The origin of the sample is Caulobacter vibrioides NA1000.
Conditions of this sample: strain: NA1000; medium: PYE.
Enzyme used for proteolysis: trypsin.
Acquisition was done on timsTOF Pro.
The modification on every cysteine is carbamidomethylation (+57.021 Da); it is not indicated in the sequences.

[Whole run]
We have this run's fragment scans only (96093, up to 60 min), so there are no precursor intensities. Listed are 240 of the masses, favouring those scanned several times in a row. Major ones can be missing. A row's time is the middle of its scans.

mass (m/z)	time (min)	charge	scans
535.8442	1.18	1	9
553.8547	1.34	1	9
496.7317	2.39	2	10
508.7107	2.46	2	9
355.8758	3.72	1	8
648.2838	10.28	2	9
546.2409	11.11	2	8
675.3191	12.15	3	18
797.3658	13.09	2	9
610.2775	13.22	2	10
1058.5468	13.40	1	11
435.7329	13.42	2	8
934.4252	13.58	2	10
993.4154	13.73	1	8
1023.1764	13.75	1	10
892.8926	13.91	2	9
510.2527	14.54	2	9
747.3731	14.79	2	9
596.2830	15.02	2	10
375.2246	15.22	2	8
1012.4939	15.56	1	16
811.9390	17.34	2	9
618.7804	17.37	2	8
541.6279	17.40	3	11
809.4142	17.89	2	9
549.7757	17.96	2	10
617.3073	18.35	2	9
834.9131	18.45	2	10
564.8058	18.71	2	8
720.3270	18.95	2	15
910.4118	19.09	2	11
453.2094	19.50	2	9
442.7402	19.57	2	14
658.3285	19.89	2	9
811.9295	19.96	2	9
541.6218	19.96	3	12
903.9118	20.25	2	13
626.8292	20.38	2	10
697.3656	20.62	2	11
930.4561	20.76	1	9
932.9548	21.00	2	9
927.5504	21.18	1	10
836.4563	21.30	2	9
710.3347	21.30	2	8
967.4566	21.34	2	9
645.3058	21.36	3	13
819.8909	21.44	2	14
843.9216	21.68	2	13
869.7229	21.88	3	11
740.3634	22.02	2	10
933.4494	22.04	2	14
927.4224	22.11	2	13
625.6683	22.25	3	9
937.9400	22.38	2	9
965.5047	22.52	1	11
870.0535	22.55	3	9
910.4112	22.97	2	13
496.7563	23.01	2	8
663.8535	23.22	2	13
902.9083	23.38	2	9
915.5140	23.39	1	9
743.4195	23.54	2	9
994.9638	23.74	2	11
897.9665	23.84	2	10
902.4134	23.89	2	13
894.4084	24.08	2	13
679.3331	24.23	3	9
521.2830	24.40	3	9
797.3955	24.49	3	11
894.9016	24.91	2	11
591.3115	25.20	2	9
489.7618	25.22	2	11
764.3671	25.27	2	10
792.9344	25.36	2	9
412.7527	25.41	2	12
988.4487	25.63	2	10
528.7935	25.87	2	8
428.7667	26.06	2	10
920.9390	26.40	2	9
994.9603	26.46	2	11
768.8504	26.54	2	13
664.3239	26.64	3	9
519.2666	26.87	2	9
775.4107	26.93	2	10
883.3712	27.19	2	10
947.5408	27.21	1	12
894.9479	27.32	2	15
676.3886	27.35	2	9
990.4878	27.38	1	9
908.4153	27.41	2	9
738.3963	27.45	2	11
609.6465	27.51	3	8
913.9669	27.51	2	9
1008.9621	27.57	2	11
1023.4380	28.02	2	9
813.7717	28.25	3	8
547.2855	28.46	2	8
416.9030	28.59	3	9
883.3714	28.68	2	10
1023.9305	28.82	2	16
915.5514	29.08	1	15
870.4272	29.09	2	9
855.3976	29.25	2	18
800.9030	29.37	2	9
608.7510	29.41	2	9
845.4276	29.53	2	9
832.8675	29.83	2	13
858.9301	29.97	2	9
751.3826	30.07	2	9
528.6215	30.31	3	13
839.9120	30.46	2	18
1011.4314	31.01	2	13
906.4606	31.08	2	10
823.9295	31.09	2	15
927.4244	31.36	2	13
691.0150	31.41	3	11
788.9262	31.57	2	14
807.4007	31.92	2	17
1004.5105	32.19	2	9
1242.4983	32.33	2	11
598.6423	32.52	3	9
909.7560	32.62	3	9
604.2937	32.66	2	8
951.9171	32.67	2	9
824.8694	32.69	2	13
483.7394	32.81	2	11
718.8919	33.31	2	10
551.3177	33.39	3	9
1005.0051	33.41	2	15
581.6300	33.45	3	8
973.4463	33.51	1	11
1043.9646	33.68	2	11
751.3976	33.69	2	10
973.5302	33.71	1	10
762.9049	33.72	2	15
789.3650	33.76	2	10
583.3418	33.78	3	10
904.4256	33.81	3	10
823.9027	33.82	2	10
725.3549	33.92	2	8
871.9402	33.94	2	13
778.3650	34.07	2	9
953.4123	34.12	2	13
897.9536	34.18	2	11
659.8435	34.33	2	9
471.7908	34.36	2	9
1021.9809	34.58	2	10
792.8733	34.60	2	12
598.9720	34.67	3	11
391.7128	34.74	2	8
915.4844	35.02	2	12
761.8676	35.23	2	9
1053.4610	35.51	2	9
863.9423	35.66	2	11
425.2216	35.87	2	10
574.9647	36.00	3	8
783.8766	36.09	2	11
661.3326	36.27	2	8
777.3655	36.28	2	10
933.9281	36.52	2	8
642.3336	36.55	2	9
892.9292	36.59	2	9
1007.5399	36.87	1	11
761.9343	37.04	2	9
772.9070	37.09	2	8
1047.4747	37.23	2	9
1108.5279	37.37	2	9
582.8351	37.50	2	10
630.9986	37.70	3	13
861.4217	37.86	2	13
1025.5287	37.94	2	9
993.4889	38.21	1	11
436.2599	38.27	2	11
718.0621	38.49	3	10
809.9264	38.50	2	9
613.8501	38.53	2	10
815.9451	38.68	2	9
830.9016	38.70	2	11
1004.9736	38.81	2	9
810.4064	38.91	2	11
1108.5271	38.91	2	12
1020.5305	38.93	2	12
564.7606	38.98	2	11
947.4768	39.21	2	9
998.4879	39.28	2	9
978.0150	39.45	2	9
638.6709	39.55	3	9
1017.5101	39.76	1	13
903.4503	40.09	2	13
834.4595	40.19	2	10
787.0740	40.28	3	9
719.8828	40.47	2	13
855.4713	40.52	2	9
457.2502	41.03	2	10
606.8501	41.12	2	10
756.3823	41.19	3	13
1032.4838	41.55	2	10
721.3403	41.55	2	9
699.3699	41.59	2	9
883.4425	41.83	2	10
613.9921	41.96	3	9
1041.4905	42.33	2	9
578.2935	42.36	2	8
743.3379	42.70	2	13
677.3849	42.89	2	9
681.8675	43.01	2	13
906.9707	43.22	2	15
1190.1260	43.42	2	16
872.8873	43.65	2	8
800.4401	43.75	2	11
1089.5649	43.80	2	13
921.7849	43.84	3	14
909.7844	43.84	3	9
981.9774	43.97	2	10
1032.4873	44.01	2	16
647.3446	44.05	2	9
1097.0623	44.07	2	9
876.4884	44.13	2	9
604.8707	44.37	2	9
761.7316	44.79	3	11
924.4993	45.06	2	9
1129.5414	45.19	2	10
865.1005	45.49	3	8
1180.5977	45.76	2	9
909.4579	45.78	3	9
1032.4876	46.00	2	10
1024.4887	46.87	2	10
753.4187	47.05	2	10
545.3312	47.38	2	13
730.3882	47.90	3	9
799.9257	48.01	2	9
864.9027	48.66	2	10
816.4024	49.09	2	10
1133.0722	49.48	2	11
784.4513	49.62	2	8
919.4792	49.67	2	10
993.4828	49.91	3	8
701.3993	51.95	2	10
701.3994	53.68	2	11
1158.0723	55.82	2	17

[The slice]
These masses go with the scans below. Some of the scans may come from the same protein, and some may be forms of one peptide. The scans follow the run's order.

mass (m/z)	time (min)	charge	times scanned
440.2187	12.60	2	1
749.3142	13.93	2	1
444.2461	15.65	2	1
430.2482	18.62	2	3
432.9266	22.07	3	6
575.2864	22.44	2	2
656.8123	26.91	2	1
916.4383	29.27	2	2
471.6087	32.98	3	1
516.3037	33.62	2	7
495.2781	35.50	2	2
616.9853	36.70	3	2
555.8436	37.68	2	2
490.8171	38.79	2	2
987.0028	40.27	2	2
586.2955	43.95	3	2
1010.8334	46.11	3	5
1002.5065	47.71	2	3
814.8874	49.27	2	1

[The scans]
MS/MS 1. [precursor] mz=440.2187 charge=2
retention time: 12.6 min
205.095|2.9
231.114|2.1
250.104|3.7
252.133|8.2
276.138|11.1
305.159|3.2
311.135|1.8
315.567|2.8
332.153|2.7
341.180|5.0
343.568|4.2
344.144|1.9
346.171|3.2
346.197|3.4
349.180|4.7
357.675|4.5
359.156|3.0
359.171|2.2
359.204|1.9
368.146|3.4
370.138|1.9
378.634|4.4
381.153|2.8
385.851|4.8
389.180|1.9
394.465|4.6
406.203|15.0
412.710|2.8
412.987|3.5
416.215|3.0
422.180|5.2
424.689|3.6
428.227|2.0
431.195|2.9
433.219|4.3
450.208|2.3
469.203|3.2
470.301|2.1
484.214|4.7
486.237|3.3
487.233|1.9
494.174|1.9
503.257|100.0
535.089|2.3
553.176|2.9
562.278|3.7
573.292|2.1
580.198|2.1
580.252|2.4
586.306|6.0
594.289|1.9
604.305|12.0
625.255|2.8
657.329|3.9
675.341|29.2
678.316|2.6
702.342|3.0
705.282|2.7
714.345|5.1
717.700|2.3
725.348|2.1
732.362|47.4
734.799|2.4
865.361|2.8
Assignment: FGATPGSSR
Confidence: 99%
Source protein: Acyl-CoA thioesterase II (CCNA_01877, A0A0H3C8E4)
Identified fragments: 205.095 (b(2)) | 252.133 (y(5) 2+) | 276.138 (b(3)) | 332.153 (y(3)-NH3) | 349.180 (y(3)) | 357.675 (y(8)-H2O 2+) | 359.171 (b(4)-H2O) | 389.180 (y(4)-NH3) | 406.203 (y(4)) | 486.237 (y(5)-NH3) | 503.257 (y(5)) | 604.305 (y(6)) | 657.329 (y(7)-H2O) | 675.341 (y(7)) | 714.345 (y(8)-H2O) | 732.362 (y(8))

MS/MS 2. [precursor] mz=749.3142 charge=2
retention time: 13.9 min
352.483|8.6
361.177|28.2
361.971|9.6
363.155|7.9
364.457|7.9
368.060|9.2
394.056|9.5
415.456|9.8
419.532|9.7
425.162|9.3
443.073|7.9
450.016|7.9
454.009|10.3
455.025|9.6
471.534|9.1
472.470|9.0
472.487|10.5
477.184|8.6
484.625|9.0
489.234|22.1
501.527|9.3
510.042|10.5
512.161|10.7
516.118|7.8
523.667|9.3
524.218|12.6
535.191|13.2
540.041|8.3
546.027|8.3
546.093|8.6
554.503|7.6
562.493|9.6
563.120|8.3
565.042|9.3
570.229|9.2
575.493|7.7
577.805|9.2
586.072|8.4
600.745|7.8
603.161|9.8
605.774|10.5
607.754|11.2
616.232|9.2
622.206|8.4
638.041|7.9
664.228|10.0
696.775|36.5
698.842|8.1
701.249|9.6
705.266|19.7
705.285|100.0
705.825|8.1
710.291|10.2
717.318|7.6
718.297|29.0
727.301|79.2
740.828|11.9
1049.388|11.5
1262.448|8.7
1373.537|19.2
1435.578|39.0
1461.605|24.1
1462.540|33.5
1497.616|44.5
Assignment: no confident match

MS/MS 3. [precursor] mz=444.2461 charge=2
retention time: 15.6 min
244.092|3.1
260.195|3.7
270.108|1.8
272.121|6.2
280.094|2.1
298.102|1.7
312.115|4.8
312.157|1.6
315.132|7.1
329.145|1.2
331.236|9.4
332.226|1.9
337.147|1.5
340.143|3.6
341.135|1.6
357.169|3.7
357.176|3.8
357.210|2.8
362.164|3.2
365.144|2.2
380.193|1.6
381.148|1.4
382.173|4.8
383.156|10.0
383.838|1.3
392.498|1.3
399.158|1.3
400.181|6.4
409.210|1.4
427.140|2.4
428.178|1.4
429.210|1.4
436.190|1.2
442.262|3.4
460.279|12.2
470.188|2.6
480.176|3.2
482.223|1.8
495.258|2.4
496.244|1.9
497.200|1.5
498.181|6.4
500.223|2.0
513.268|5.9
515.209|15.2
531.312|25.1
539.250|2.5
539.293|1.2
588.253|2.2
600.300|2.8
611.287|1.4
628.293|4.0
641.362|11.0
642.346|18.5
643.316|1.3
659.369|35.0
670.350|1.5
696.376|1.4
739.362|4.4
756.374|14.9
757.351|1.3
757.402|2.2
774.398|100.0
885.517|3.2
Assignment: IDQAEALK
Confidence: 99%
Source protein: UPF0246 protein CCNA_03496 (CCNA_03496, B8H5B6)
Identified fragments: 244.092 (internal-DQ) | 260.195 (y(2)) | 272.121 (internal-AEA) | 315.132 (internal-DQA) | 329.145 (internal-QAE) | 331.236 (y(3)) | 357.176 (b(3)) | 400.181 (internal-QAEA) | 442.262 (y(4)-H2O) | 460.279 (y(4)) | 531.312 (y(5)) | 539.250 (b(5)-H2O) | 600.300 (a(6)) | 628.293 (b(6)) | 641.362 (y(6)-H2O) | 642.346 (y(6)-NH3) | 659.369 (y(6)) | 756.374 (y(7)-H2O) | 774.398 (y(7))

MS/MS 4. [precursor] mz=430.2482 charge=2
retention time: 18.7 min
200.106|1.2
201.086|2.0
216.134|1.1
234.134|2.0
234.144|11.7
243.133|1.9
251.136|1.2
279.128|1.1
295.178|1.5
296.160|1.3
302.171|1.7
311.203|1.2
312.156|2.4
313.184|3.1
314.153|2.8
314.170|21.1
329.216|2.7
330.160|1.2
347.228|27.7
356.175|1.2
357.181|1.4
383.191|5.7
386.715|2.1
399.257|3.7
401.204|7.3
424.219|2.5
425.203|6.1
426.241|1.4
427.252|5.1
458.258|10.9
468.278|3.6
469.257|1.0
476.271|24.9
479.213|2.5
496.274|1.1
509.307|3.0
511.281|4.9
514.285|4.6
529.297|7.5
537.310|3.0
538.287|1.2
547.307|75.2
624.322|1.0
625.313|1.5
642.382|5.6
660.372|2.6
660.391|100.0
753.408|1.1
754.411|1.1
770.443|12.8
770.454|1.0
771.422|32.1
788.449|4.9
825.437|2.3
Assignment: AQIAELSK
Confidence: 99%
Source protein: UPF0246 protein CCNA_03496 (CCNA_03496, B8H5B6)
Identified fragments: 201.086 (internal-AE) | 216.134 (y(2)-H2O) | 234.144 (y(2)) | 243.133 (internal-EL) | 295.178 (b(3)-H2O) | 296.160 (b(3)-NH3) | 313.184 (b(3)) | 314.170 (internal-IAE) | 329.216 (y(3)-H2O) | 347.228 (y(3)) | 401.204 (internal-AELS) | 427.252 (internal-IAEL) | 458.258 (y(4)-H2O) | 476.271 (y(4)) | 529.297 (y(5)-H2O) | 547.307 (y(5)) | 642.382 (y(6)-H2O) | 660.391 (y(6)) | 770.443 (y(7)-H2O) | 771.422 (y(7)-NH3) | 788.449 (y(7))

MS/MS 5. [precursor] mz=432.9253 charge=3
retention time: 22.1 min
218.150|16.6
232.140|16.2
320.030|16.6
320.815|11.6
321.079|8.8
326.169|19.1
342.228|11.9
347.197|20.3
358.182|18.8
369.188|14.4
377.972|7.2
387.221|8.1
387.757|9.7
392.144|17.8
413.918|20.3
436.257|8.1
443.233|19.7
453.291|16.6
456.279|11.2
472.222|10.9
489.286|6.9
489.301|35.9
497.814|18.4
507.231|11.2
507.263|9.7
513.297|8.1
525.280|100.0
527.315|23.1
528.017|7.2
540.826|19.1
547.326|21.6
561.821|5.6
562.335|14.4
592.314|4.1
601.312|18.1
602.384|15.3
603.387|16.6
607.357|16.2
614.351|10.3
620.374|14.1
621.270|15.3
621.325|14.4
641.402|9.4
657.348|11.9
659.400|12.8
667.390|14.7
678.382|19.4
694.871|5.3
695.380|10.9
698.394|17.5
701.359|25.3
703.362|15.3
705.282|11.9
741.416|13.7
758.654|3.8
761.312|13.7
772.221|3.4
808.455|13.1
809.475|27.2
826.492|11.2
Assignment: unknown

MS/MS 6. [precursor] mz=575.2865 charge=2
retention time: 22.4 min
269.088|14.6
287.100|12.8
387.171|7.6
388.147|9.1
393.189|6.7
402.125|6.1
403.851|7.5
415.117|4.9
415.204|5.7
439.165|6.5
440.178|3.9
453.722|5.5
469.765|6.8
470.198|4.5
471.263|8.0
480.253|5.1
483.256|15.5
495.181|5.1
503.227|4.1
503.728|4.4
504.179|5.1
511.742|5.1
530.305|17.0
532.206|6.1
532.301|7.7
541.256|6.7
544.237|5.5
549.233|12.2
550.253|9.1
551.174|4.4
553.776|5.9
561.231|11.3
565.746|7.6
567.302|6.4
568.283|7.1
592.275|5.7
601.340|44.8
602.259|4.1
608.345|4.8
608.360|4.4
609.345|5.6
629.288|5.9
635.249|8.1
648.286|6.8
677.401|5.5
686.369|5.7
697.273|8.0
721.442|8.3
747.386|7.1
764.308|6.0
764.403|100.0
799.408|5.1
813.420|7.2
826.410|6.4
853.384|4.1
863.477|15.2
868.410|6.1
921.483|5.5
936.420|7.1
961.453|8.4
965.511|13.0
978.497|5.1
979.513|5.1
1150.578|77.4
Assignment: NGDVYAGLNAR
Confidence: 99%
Source protein: UPF0246 protein CCNA_03496 (CCNA_03496, B8H5B6)
Identified fragments: 269.088 (b(3)-H2O) | 287.100 (b(3)) | 530.305 (y(5)) | 532.206 (b(5)-NH3) | 549.233 (b(5)) | 601.340 (y(6)) | 602.259 (b(6)-H2O) | 747.386 (y(7)-NH3) | 764.403 (y(7)) | 863.477 (y(8)) | 978.497 (y(9))

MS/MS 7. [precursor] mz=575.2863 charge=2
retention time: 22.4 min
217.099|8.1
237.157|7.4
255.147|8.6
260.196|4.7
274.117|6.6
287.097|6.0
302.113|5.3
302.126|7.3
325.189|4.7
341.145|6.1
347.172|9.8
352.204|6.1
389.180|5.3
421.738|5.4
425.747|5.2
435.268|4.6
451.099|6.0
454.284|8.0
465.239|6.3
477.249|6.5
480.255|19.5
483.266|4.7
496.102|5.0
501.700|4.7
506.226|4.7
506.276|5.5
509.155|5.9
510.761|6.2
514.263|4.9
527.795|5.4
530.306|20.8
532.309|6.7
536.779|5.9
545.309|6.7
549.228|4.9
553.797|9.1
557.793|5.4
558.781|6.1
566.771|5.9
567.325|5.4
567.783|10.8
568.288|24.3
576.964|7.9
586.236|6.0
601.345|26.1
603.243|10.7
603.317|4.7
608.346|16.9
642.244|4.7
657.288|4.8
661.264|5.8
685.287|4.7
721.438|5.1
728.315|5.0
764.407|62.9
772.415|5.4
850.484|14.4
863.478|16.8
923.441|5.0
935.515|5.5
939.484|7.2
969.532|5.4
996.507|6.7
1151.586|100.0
Same precursor as scan 6 and at about the same time. The peaks in common include scan 6's b(3), b(5), y(5), y(6), y(7) and y(8).
Assignment: NGDVYAGLNAR
Confidence: 85%
Source protein: UPF0246 protein CCNA_03496 (CCNA_03496, B8H5B6)
Identified fragments: 287.097 (b(3)) | 530.306 (y(5)) | 549.228 (b(5)) | 566.771 (precursor-NH3 2+) | 601.345 (y(6)) | 603.243 (b(6)-NH3) | 764.407 (y(7)) | 863.478 (y(8))

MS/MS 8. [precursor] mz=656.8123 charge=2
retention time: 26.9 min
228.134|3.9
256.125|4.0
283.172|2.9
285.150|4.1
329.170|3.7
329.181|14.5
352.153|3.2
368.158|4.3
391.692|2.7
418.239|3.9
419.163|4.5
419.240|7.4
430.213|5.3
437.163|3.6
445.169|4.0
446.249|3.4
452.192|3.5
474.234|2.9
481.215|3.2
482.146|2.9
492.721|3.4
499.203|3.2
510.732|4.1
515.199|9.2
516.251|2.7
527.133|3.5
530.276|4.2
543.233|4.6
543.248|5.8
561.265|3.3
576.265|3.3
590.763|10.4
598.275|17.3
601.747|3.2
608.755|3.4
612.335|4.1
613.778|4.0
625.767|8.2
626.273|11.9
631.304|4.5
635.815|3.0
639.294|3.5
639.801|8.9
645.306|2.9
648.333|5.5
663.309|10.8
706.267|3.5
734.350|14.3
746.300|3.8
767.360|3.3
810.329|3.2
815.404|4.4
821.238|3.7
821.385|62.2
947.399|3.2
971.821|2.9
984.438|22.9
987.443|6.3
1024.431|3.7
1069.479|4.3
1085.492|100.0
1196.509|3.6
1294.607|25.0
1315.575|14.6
Assignment: VQTYSADEMIR
Confidence: 99%
Source protein: Cell envelope integrity protein EipA (eipA, A0A0H3C6G3)
Identified fragments: 228.134 (b(2)) | 329.181 (b(3)) | 419.240 (y(3)) | 437.163 (internal-YSAD) | 474.234 (b(4)-H2O) | 492.721 (y(8) 2+) | 530.276 (y(4)-H2O) | 543.248 (y(9) 2+) | 561.265 (b(5)-H2O) | 598.275 (y(10)-H2O 2+) | 645.306 (y(5)-H2O) | 663.309 (y(5)) | 734.350 (y(6)) | 821.385 (y(7)) | 984.438 (y(8)) | 1085.492 (y(9)) | 1196.509 (y(10)-NH3)

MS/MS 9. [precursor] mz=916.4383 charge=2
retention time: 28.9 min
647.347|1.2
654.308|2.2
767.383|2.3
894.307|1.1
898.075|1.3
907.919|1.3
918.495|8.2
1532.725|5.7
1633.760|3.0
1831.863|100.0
Assignment: TPTPQEQATCAPFVER
Confidence: 90%
Source protein: Type-4 uracil-DNA glycosylase (CCNA_01394, A0A0H3C7U1)
Identified fragments: 647.347 (y(5)) | 654.308 (b(6)) | 907.919 (precursor-NH3 2+) | 1532.725 (y(13)) | 1633.760 (y(14)) | 1831.863 (precursor)

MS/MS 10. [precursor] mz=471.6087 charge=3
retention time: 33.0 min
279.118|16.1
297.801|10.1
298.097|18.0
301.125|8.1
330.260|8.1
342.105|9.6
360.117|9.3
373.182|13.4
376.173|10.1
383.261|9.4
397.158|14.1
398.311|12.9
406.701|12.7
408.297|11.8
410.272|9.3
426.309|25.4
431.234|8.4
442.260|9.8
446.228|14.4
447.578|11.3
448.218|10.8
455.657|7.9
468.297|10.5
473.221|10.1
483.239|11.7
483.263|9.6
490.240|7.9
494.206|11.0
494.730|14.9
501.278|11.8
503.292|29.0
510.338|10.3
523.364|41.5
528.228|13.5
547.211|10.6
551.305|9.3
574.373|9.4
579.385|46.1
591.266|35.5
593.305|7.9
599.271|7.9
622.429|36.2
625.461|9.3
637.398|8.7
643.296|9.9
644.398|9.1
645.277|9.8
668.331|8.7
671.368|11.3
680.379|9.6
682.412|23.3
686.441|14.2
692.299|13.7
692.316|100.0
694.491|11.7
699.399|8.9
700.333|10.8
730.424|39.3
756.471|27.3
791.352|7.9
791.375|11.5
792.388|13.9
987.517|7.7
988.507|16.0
Assignment: ALKLPVVTCHFK
Confidence: 99%
Source protein: UPF0246 protein CCNA_03496 (CCNA_03496, B8H5B6)
Identified fragments: 398.311 (a(4)) | 408.297 (b(4)-H2O) | 426.309 (b(4)) | 431.234 (y(3)) | 523.364 (b(5)) | 551.305 (b(10)-H2O 2+) | 591.266 (y(4)) | 622.429 (b(6)) | 692.316 (y(5)) | 791.375 (y(6)) | 987.517 (y(8))

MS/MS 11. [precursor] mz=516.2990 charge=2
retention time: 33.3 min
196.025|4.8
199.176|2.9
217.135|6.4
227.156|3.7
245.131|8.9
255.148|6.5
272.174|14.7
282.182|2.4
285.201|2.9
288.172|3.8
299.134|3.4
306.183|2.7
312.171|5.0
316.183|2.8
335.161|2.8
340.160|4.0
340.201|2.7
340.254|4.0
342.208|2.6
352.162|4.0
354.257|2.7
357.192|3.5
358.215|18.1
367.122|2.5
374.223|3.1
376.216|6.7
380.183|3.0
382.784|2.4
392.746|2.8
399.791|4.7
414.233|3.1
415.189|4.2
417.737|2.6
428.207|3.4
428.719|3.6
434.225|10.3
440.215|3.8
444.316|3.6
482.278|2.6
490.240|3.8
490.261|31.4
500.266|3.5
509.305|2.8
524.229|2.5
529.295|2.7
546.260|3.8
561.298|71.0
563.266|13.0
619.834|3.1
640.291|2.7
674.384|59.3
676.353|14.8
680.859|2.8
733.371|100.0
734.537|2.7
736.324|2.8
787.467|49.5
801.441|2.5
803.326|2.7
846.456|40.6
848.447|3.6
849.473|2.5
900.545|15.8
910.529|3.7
Assignment: MLLLAGGASAK
Confidence: 99%
Source protein: Type-4 uracil-DNA glycosylase (CCNA_01394, A0A0H3C7U1)
Identified fragments: 217.135 (a(2)) | 245.131 (b(2)) | 340.201 (b(3)-H2O) | 358.215 (b(3)) | 376.216 (y(4)) | 490.261 (y(6)) | 561.298 (y(7)) | 674.384 (y(8)) | 787.467 (y(9)) | 900.545 (y(10))
Probable co-eluting peptide: WLGLESEAK/2 at m/z 516.77, with 357.192 (b(3)) | 434.225 (y(4)) | 563.266 (y(5)) | 676.353 (y(6)) | 733.371 (y(7)) | 846.456 (y(8))

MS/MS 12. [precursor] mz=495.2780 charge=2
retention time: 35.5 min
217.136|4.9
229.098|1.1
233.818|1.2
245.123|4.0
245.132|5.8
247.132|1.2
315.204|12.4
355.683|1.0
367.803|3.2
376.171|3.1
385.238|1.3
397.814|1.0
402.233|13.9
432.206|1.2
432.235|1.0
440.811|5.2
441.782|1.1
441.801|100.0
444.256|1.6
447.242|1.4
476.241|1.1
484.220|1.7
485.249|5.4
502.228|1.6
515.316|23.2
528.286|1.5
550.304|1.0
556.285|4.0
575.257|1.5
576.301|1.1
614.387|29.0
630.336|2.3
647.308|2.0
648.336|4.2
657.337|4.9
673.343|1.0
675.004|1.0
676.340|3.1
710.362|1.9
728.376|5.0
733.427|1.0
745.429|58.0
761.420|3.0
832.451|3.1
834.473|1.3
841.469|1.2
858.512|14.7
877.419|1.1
Assignment: MLMVISPAK
Confidence: 99%
Source protein: UPF0246 protein CCNA_03496 (CCNA_03496, B8H5B6)
Identified fragments: 217.136 (a(2)) | 245.132 (b(2)) | 315.204 (y(3)) | 376.171 (b(3)) | 402.233 (y(4)) | 515.316 (y(5)) | 614.387 (y(6)) | 657.337 (b(6)-H2O) | 745.429 (y(7)) | 858.512 (y(8))

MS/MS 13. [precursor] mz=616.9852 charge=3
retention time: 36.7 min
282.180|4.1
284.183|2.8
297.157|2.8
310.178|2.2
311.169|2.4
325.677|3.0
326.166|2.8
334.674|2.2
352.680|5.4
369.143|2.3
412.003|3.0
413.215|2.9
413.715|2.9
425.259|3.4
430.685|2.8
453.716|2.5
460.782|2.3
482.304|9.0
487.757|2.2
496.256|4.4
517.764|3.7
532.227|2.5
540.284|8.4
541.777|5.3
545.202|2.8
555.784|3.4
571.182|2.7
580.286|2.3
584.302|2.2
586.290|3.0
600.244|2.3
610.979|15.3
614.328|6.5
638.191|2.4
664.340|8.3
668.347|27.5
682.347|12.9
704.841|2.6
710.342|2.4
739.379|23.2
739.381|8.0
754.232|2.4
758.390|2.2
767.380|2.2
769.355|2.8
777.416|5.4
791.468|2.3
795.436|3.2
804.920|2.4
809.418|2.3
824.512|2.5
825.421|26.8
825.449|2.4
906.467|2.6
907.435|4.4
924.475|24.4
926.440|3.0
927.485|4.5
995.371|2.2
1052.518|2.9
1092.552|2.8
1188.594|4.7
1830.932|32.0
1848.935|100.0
Assignment: ELDRPALEWAQDHLR
Confidence: 99%
Source protein: UPF0246 protein CCNA_03496 (CCNA_03496, B8H5B6)
Identified fragments: 282.180 (internal-PAL) | 297.157 (b(5)-H2O 2+) | 325.677 (y(5)-H2O 2+) | 326.166 (y(5)-NH3 2+) | 334.674 (y(5) 2+) | 425.259 (y(3)) | 496.256 (b(4)-H2O) | 540.284 (y(4)) | 555.784 (b(9) 2+) | 584.302 (y(9) 2+) | 610.979 (precursor-H2O 3+) | 664.340 (b(6)-H2O) | 668.347 (y(5)) | 682.347 (b(6)) | 739.381 (y(6)) | 777.416 (b(7)-H2O) | 795.436 (b(7)) | 906.467 (b(8)-H2O) | 907.435 (b(8)-NH3) | 924.475 (b(8)) | 1092.552 (b(9)-H2O) | 1848.935 (precursor)

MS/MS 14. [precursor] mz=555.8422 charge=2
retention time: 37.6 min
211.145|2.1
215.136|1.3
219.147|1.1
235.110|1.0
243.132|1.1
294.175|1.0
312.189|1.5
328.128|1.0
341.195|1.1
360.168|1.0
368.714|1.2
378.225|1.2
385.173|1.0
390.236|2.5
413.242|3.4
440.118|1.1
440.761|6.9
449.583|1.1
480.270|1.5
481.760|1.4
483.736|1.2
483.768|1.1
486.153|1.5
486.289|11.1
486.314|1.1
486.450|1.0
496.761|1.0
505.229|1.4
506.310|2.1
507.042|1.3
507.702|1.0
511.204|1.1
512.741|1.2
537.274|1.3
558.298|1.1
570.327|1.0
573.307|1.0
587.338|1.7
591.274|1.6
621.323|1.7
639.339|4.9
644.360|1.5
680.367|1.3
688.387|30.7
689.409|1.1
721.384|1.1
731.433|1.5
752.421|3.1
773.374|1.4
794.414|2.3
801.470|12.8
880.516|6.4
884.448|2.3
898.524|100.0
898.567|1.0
Assignment: VLPLTTPELK
Confidence: 99%
Source protein: UPF0246 protein CCNA_03496 (CCNA_03496, B8H5B6)
Identified fragments: 211.145 (internal-LP) | 243.132 (internal-EL) | 294.175 (y(5) 2+) | 312.189 (internal-PLT) | 413.242 (internal-PLTT) | 440.761 (y(8)-H2O 2+) | 486.289 (y(4)) | 506.310 (y(9) 2+) | 587.338 (y(5)) | 688.387 (y(6)) | 801.470 (y(7)) | 880.516 (y(8)-H2O) | 898.524 (y(8))

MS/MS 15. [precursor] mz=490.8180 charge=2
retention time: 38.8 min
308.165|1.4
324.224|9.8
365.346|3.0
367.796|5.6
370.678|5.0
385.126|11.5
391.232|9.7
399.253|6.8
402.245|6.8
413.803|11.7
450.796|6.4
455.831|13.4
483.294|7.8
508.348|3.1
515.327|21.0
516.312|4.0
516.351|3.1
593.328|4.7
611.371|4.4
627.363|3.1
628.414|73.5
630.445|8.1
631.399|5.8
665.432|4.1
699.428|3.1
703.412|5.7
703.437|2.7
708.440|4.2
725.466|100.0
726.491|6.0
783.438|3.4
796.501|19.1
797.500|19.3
Assignment: ALAPLILNR
Confidence: 99%
Source protein: 3'-phosphoadenosine-5'-phosphosulfate (PAPS) 3'-phosphatase family protein (CCNA_00310, A0A0H3C399)
Identified fragments: 402.245 (y(3)) | 515.327 (y(4)) | 628.414 (y(5)) | 708.440 (y(6)-NH3) | 725.466 (y(6)) | 796.501 (y(7)) | 797.500 (y(7) isotope)

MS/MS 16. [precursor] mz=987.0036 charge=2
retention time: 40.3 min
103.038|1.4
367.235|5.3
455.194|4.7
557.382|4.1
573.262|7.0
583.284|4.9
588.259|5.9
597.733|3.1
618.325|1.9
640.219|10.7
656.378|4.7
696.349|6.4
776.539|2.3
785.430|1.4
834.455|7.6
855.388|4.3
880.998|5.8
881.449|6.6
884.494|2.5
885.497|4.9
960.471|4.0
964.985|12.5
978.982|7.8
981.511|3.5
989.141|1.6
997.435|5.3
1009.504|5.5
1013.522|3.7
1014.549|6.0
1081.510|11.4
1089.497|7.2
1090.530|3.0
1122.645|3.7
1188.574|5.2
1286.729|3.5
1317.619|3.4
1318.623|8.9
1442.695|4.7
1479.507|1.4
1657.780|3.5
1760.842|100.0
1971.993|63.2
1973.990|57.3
Assignment: IVPGAFAEVEPTGSLADSGR
Confidence: 90%
Source protein: Acyl-CoA thioesterase II (CCNA_01877, A0A0H3C8E4)
Identified fragments: 367.235 (b(4)) | 573.262 (internal-PGAFAE) | 618.325 (y(6)) | 656.378 (b(7)) | 785.430 (b(8)) | 884.494 (b(9)) | 960.471 (y(10)) | 1013.522 (b(10)) | 1089.497 (y(11)) | 1188.574 (y(12)) | 1317.619 (y(13)) | 1760.842 (y(18))

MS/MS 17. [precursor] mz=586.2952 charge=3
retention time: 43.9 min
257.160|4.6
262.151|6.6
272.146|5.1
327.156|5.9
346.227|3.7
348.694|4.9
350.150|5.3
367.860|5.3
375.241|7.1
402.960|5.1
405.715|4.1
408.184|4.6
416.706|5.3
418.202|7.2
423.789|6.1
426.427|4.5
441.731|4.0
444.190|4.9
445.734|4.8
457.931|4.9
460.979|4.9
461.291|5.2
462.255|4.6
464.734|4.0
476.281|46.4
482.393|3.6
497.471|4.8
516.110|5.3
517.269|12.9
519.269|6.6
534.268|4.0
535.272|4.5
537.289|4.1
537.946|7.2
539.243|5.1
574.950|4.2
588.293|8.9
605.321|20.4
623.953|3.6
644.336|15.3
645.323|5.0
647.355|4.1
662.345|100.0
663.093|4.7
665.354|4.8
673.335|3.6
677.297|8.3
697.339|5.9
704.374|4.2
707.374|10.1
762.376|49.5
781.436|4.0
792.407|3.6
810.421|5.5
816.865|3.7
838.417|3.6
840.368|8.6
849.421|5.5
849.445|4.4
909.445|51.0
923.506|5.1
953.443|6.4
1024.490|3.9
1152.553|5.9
Assignment: KGANLYDFWGETISR
Confidence: 99%
Source protein: UPF0246 protein CCNA_03496 (CCNA_03496, B8H5B6)
Identified fragments: 257.160 (b(3)) | 262.151 (y(2)) | 476.281 (y(4)) | 588.293 (y(5)-NH3) | 605.321 (y(5)) | 644.336 (y(6)-H2O) | 645.323 (y(6)-NH3) | 647.355 (b(6)) | 662.345 (y(6)) | 762.376 (b(7)) | 909.445 (b(8)) | 1152.553 (b(10))

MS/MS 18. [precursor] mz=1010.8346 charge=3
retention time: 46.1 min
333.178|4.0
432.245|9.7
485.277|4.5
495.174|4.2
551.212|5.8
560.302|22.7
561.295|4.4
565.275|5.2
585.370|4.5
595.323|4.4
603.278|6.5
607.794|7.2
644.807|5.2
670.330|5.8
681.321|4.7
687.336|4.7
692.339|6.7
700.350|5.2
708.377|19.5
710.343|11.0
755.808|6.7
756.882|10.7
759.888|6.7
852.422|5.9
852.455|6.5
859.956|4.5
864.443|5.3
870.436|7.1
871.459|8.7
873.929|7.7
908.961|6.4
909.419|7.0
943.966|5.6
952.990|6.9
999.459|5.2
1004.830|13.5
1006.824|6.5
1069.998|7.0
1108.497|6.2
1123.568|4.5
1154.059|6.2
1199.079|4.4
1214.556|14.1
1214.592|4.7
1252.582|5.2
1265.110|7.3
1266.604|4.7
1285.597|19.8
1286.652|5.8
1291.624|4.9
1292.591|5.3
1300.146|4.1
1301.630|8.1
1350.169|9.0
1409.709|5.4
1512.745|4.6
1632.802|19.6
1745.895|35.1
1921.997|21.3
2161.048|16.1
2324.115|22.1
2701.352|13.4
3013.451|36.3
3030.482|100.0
Assignment: TLNQAAEGHADPTLVNLASQEYFGAVDAK
Confidence: 99%
Source protein: UPF0246 protein CCNA_03496 (CCNA_03496, B8H5B6)
Identified fragments: 333.178 (y(3)) | 432.245 (y(4)) | 485.277 (y(5)-H2O) | 560.302 (y(6)) | 603.278 (b(12) 2+) | 607.794 (y(11) 2+) | 644.807 (b(13)-H2O 2+) | 710.343 (b(14) 2+) | 756.882 (y(14) 2+) | 759.888 (b(15) 2+) | 852.422 (y(8)-H2O) | 864.443 (b(17)-H2O 2+) | 870.436 (y(8)) | 908.961 (b(18) 2+) | 943.966 (b(19)-NH3 2+) | 952.990 (y(18)-H2O 2+) | 999.459 (y(9)) | 1004.830 (precursor-H2O 3+) | 1108.497 (b(11)) | 1123.568 (y(21) 2+) | 1154.059 (b(22)-NH3 2+) | 1214.556 (y(11)) | 1285.597 (y(12)) | 1291.624 (b(25)-NH3 2+) | 1300.146 (b(25) 2+) | 1512.745 (y(14)) | 1632.802 (b(16)) | 1745.895 (b(17)) | 2161.048 (b(21)) | 2324.115 (b(22)) | 3030.482 (precursor)

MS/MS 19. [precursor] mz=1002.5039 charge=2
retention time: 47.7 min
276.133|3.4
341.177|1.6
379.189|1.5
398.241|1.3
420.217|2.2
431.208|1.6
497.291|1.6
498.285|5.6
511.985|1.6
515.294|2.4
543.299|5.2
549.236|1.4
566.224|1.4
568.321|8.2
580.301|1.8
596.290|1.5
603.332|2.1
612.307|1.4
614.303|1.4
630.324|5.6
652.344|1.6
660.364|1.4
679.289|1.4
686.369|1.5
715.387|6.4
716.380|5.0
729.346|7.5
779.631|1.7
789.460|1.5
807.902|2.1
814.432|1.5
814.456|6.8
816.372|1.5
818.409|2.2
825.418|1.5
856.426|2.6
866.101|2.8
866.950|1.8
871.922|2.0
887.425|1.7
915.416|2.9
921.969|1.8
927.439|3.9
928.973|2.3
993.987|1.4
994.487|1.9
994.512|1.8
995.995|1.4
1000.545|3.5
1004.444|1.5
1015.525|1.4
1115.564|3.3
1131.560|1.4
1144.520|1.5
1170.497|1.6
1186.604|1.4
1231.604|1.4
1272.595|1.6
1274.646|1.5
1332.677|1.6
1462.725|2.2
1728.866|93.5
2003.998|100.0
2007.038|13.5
Assignment: FQPGLSTSADWVFARPQP
Confidence: 99%
Source protein: UPF0246 protein CCNA_03496 (CCNA_03496, B8H5B6)
Identified fragments: 276.133 (b(2)) | 341.177 (y(3)) | 497.291 (y(4)) | 543.299 (b(5)) | 568.321 (y(5)) | 612.307 (b(6)-H2O) | 630.324 (b(6)) | 715.387 (y(6)) | 807.902 (y(15)-NH3 2+) | 814.456 (y(7)) | 818.409 (b(8)) | 856.426 (y(16)-NH3 2+) | 871.922 (b(16)-H2O 2+) | 928.973 (y(17) 2+) | 993.987 (precursor-NH3 2+) | 994.487 (precursor-NH3 2+ isotope) | 1000.545 (y(8)) | 1115.564 (y(9)) | 1186.604 (y(10)) | 1272.595 (b(12)-NH3) | 1728.866 (y(16)) | 2003.998 (precursor)

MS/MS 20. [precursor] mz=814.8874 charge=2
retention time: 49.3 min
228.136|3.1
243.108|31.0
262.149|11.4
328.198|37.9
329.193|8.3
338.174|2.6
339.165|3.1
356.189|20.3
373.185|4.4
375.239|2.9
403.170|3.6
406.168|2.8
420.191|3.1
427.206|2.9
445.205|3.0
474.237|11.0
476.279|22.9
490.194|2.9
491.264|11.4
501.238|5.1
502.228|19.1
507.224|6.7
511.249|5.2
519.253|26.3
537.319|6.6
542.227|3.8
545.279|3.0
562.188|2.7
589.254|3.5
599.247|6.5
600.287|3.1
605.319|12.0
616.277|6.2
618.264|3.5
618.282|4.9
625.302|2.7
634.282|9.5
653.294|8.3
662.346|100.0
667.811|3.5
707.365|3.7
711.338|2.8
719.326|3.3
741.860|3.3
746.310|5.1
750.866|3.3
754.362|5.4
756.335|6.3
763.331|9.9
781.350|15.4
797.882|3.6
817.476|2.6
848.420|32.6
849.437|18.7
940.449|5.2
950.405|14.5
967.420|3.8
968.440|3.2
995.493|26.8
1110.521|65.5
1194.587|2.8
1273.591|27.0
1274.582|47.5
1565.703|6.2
Compared with scan 17, the neutral mass is about 128.10 Da lighter. The peaks in common include scan 17's y(2), y(4), y(5) and y(6). Moved by the same mass: scan 17's b(6) to 519.253 (b(5) here), b(7) to 634.282 (b(6) here), b(8) to 781.350 (b(7) here).
Assignment: GANLYDFWGETISR
Confidence: 99%
Source protein: UPF0246 protein CCNA_03496 (CCNA_03496, B8H5B6)
Identified fragments: 228.136 (internal-NL) | 243.108 (b(3)) | 262.149 (y(2)) | 328.198 (a(4)) | 339.165 (b(4)-NH3) | 356.189 (b(4)) | 375.239 (y(3)) | 476.279 (y(4)) | 491.264 (a(5)) | 501.238 (b(5)-H2O) | 502.228 (b(5)-NH3) | 519.253 (b(5)) | 605.319 (y(5)) | 616.277 (b(6)-H2O) | 634.282 (b(6)) | 662.346 (y(6)) | 741.860 (y(12)-H2O 2+) | 750.866 (y(12) 2+) | 763.331 (b(7)-H2O) | 781.350 (b(7)) | 848.420 (y(7)) | 950.405 (b(8)-NH3) | 967.420 (b(8)) | 995.493 (y(8)) | 1110.521 (y(9)) | 1273.591 (y(10))

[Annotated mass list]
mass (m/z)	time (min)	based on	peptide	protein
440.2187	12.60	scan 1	FGATPGSSR	Acyl-CoA thioesterase II (A0A0H3C8E4)
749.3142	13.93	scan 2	unlabelled	-
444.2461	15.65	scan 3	IDQAEALK	CCNA_03496
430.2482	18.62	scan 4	AQIAELSK	CCNA_03496
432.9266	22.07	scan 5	unlabelled	-
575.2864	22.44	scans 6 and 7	NGDVYAGLNAR	CCNA_03496
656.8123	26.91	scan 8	VQTYSADEMIR	eipA
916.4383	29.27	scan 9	TPTPQEQATCAPFVER	Type-4 uracil-DNA glycosylase (A0A0H3C7U1)
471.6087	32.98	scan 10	ALKLPVVTCHFK	CCNA_03496
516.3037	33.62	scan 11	MLLLAGGASAK	Type-4 uracil-DNA glycosylase (A0A0H3C7U1)
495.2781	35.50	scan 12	MLMVISPAK	CCNA_03496
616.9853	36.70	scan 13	ELDRPALEWAQDHLR	CCNA_03496
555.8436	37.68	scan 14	VLPLTTPELK	CCNA_03496
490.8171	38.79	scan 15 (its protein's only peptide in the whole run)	ALAPLILNR	3'-phosphoadenosine-5'-phosphosulfate (PAPS) 3'-phosphatase family protein (A0A0H3C399) (rests on one peptide)
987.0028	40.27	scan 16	IVPGAFAEVEPTGSLADSGR	Acyl-CoA thioesterase II (A0A0H3C8E4)
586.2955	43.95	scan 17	KGANLYDFWGETISR	CCNA_03496
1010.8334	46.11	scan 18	TLNQAAEGHADPTLVNLASQEYFGAVDAK	CCNA_03496
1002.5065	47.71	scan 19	FQPGLSTSADWVFARPQP	CCNA_03496
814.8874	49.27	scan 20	GANLYDFWGETISR	CCNA_03496

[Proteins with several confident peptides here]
- Scans 1 and 16: 2 peptides of Acyl-CoA thioesterase II (CCNA_01877, A0A0H3C8E4). These scans cover residues 21-29 and 166-185 of its 286 residues.
- Scans 3, 4, 6, 7, 10, 12, 13, 14, 17, 18, 19 and 20: 11 peptides of UPF0246 protein CCNA_03496 (CCNA_03496, B8H5B6). These scans cover residues 1-9, 19-36, 82-107, 137-192, 222-229 and 238-255 of its 255 residues.
- Scans 9 and 11: 2 peptides of Type-4 uracil-DNA glycosylase (CCNA_01394, A0A0H3C7U1). These scans cover residues 172-187 and 196-206 of its 273 residues.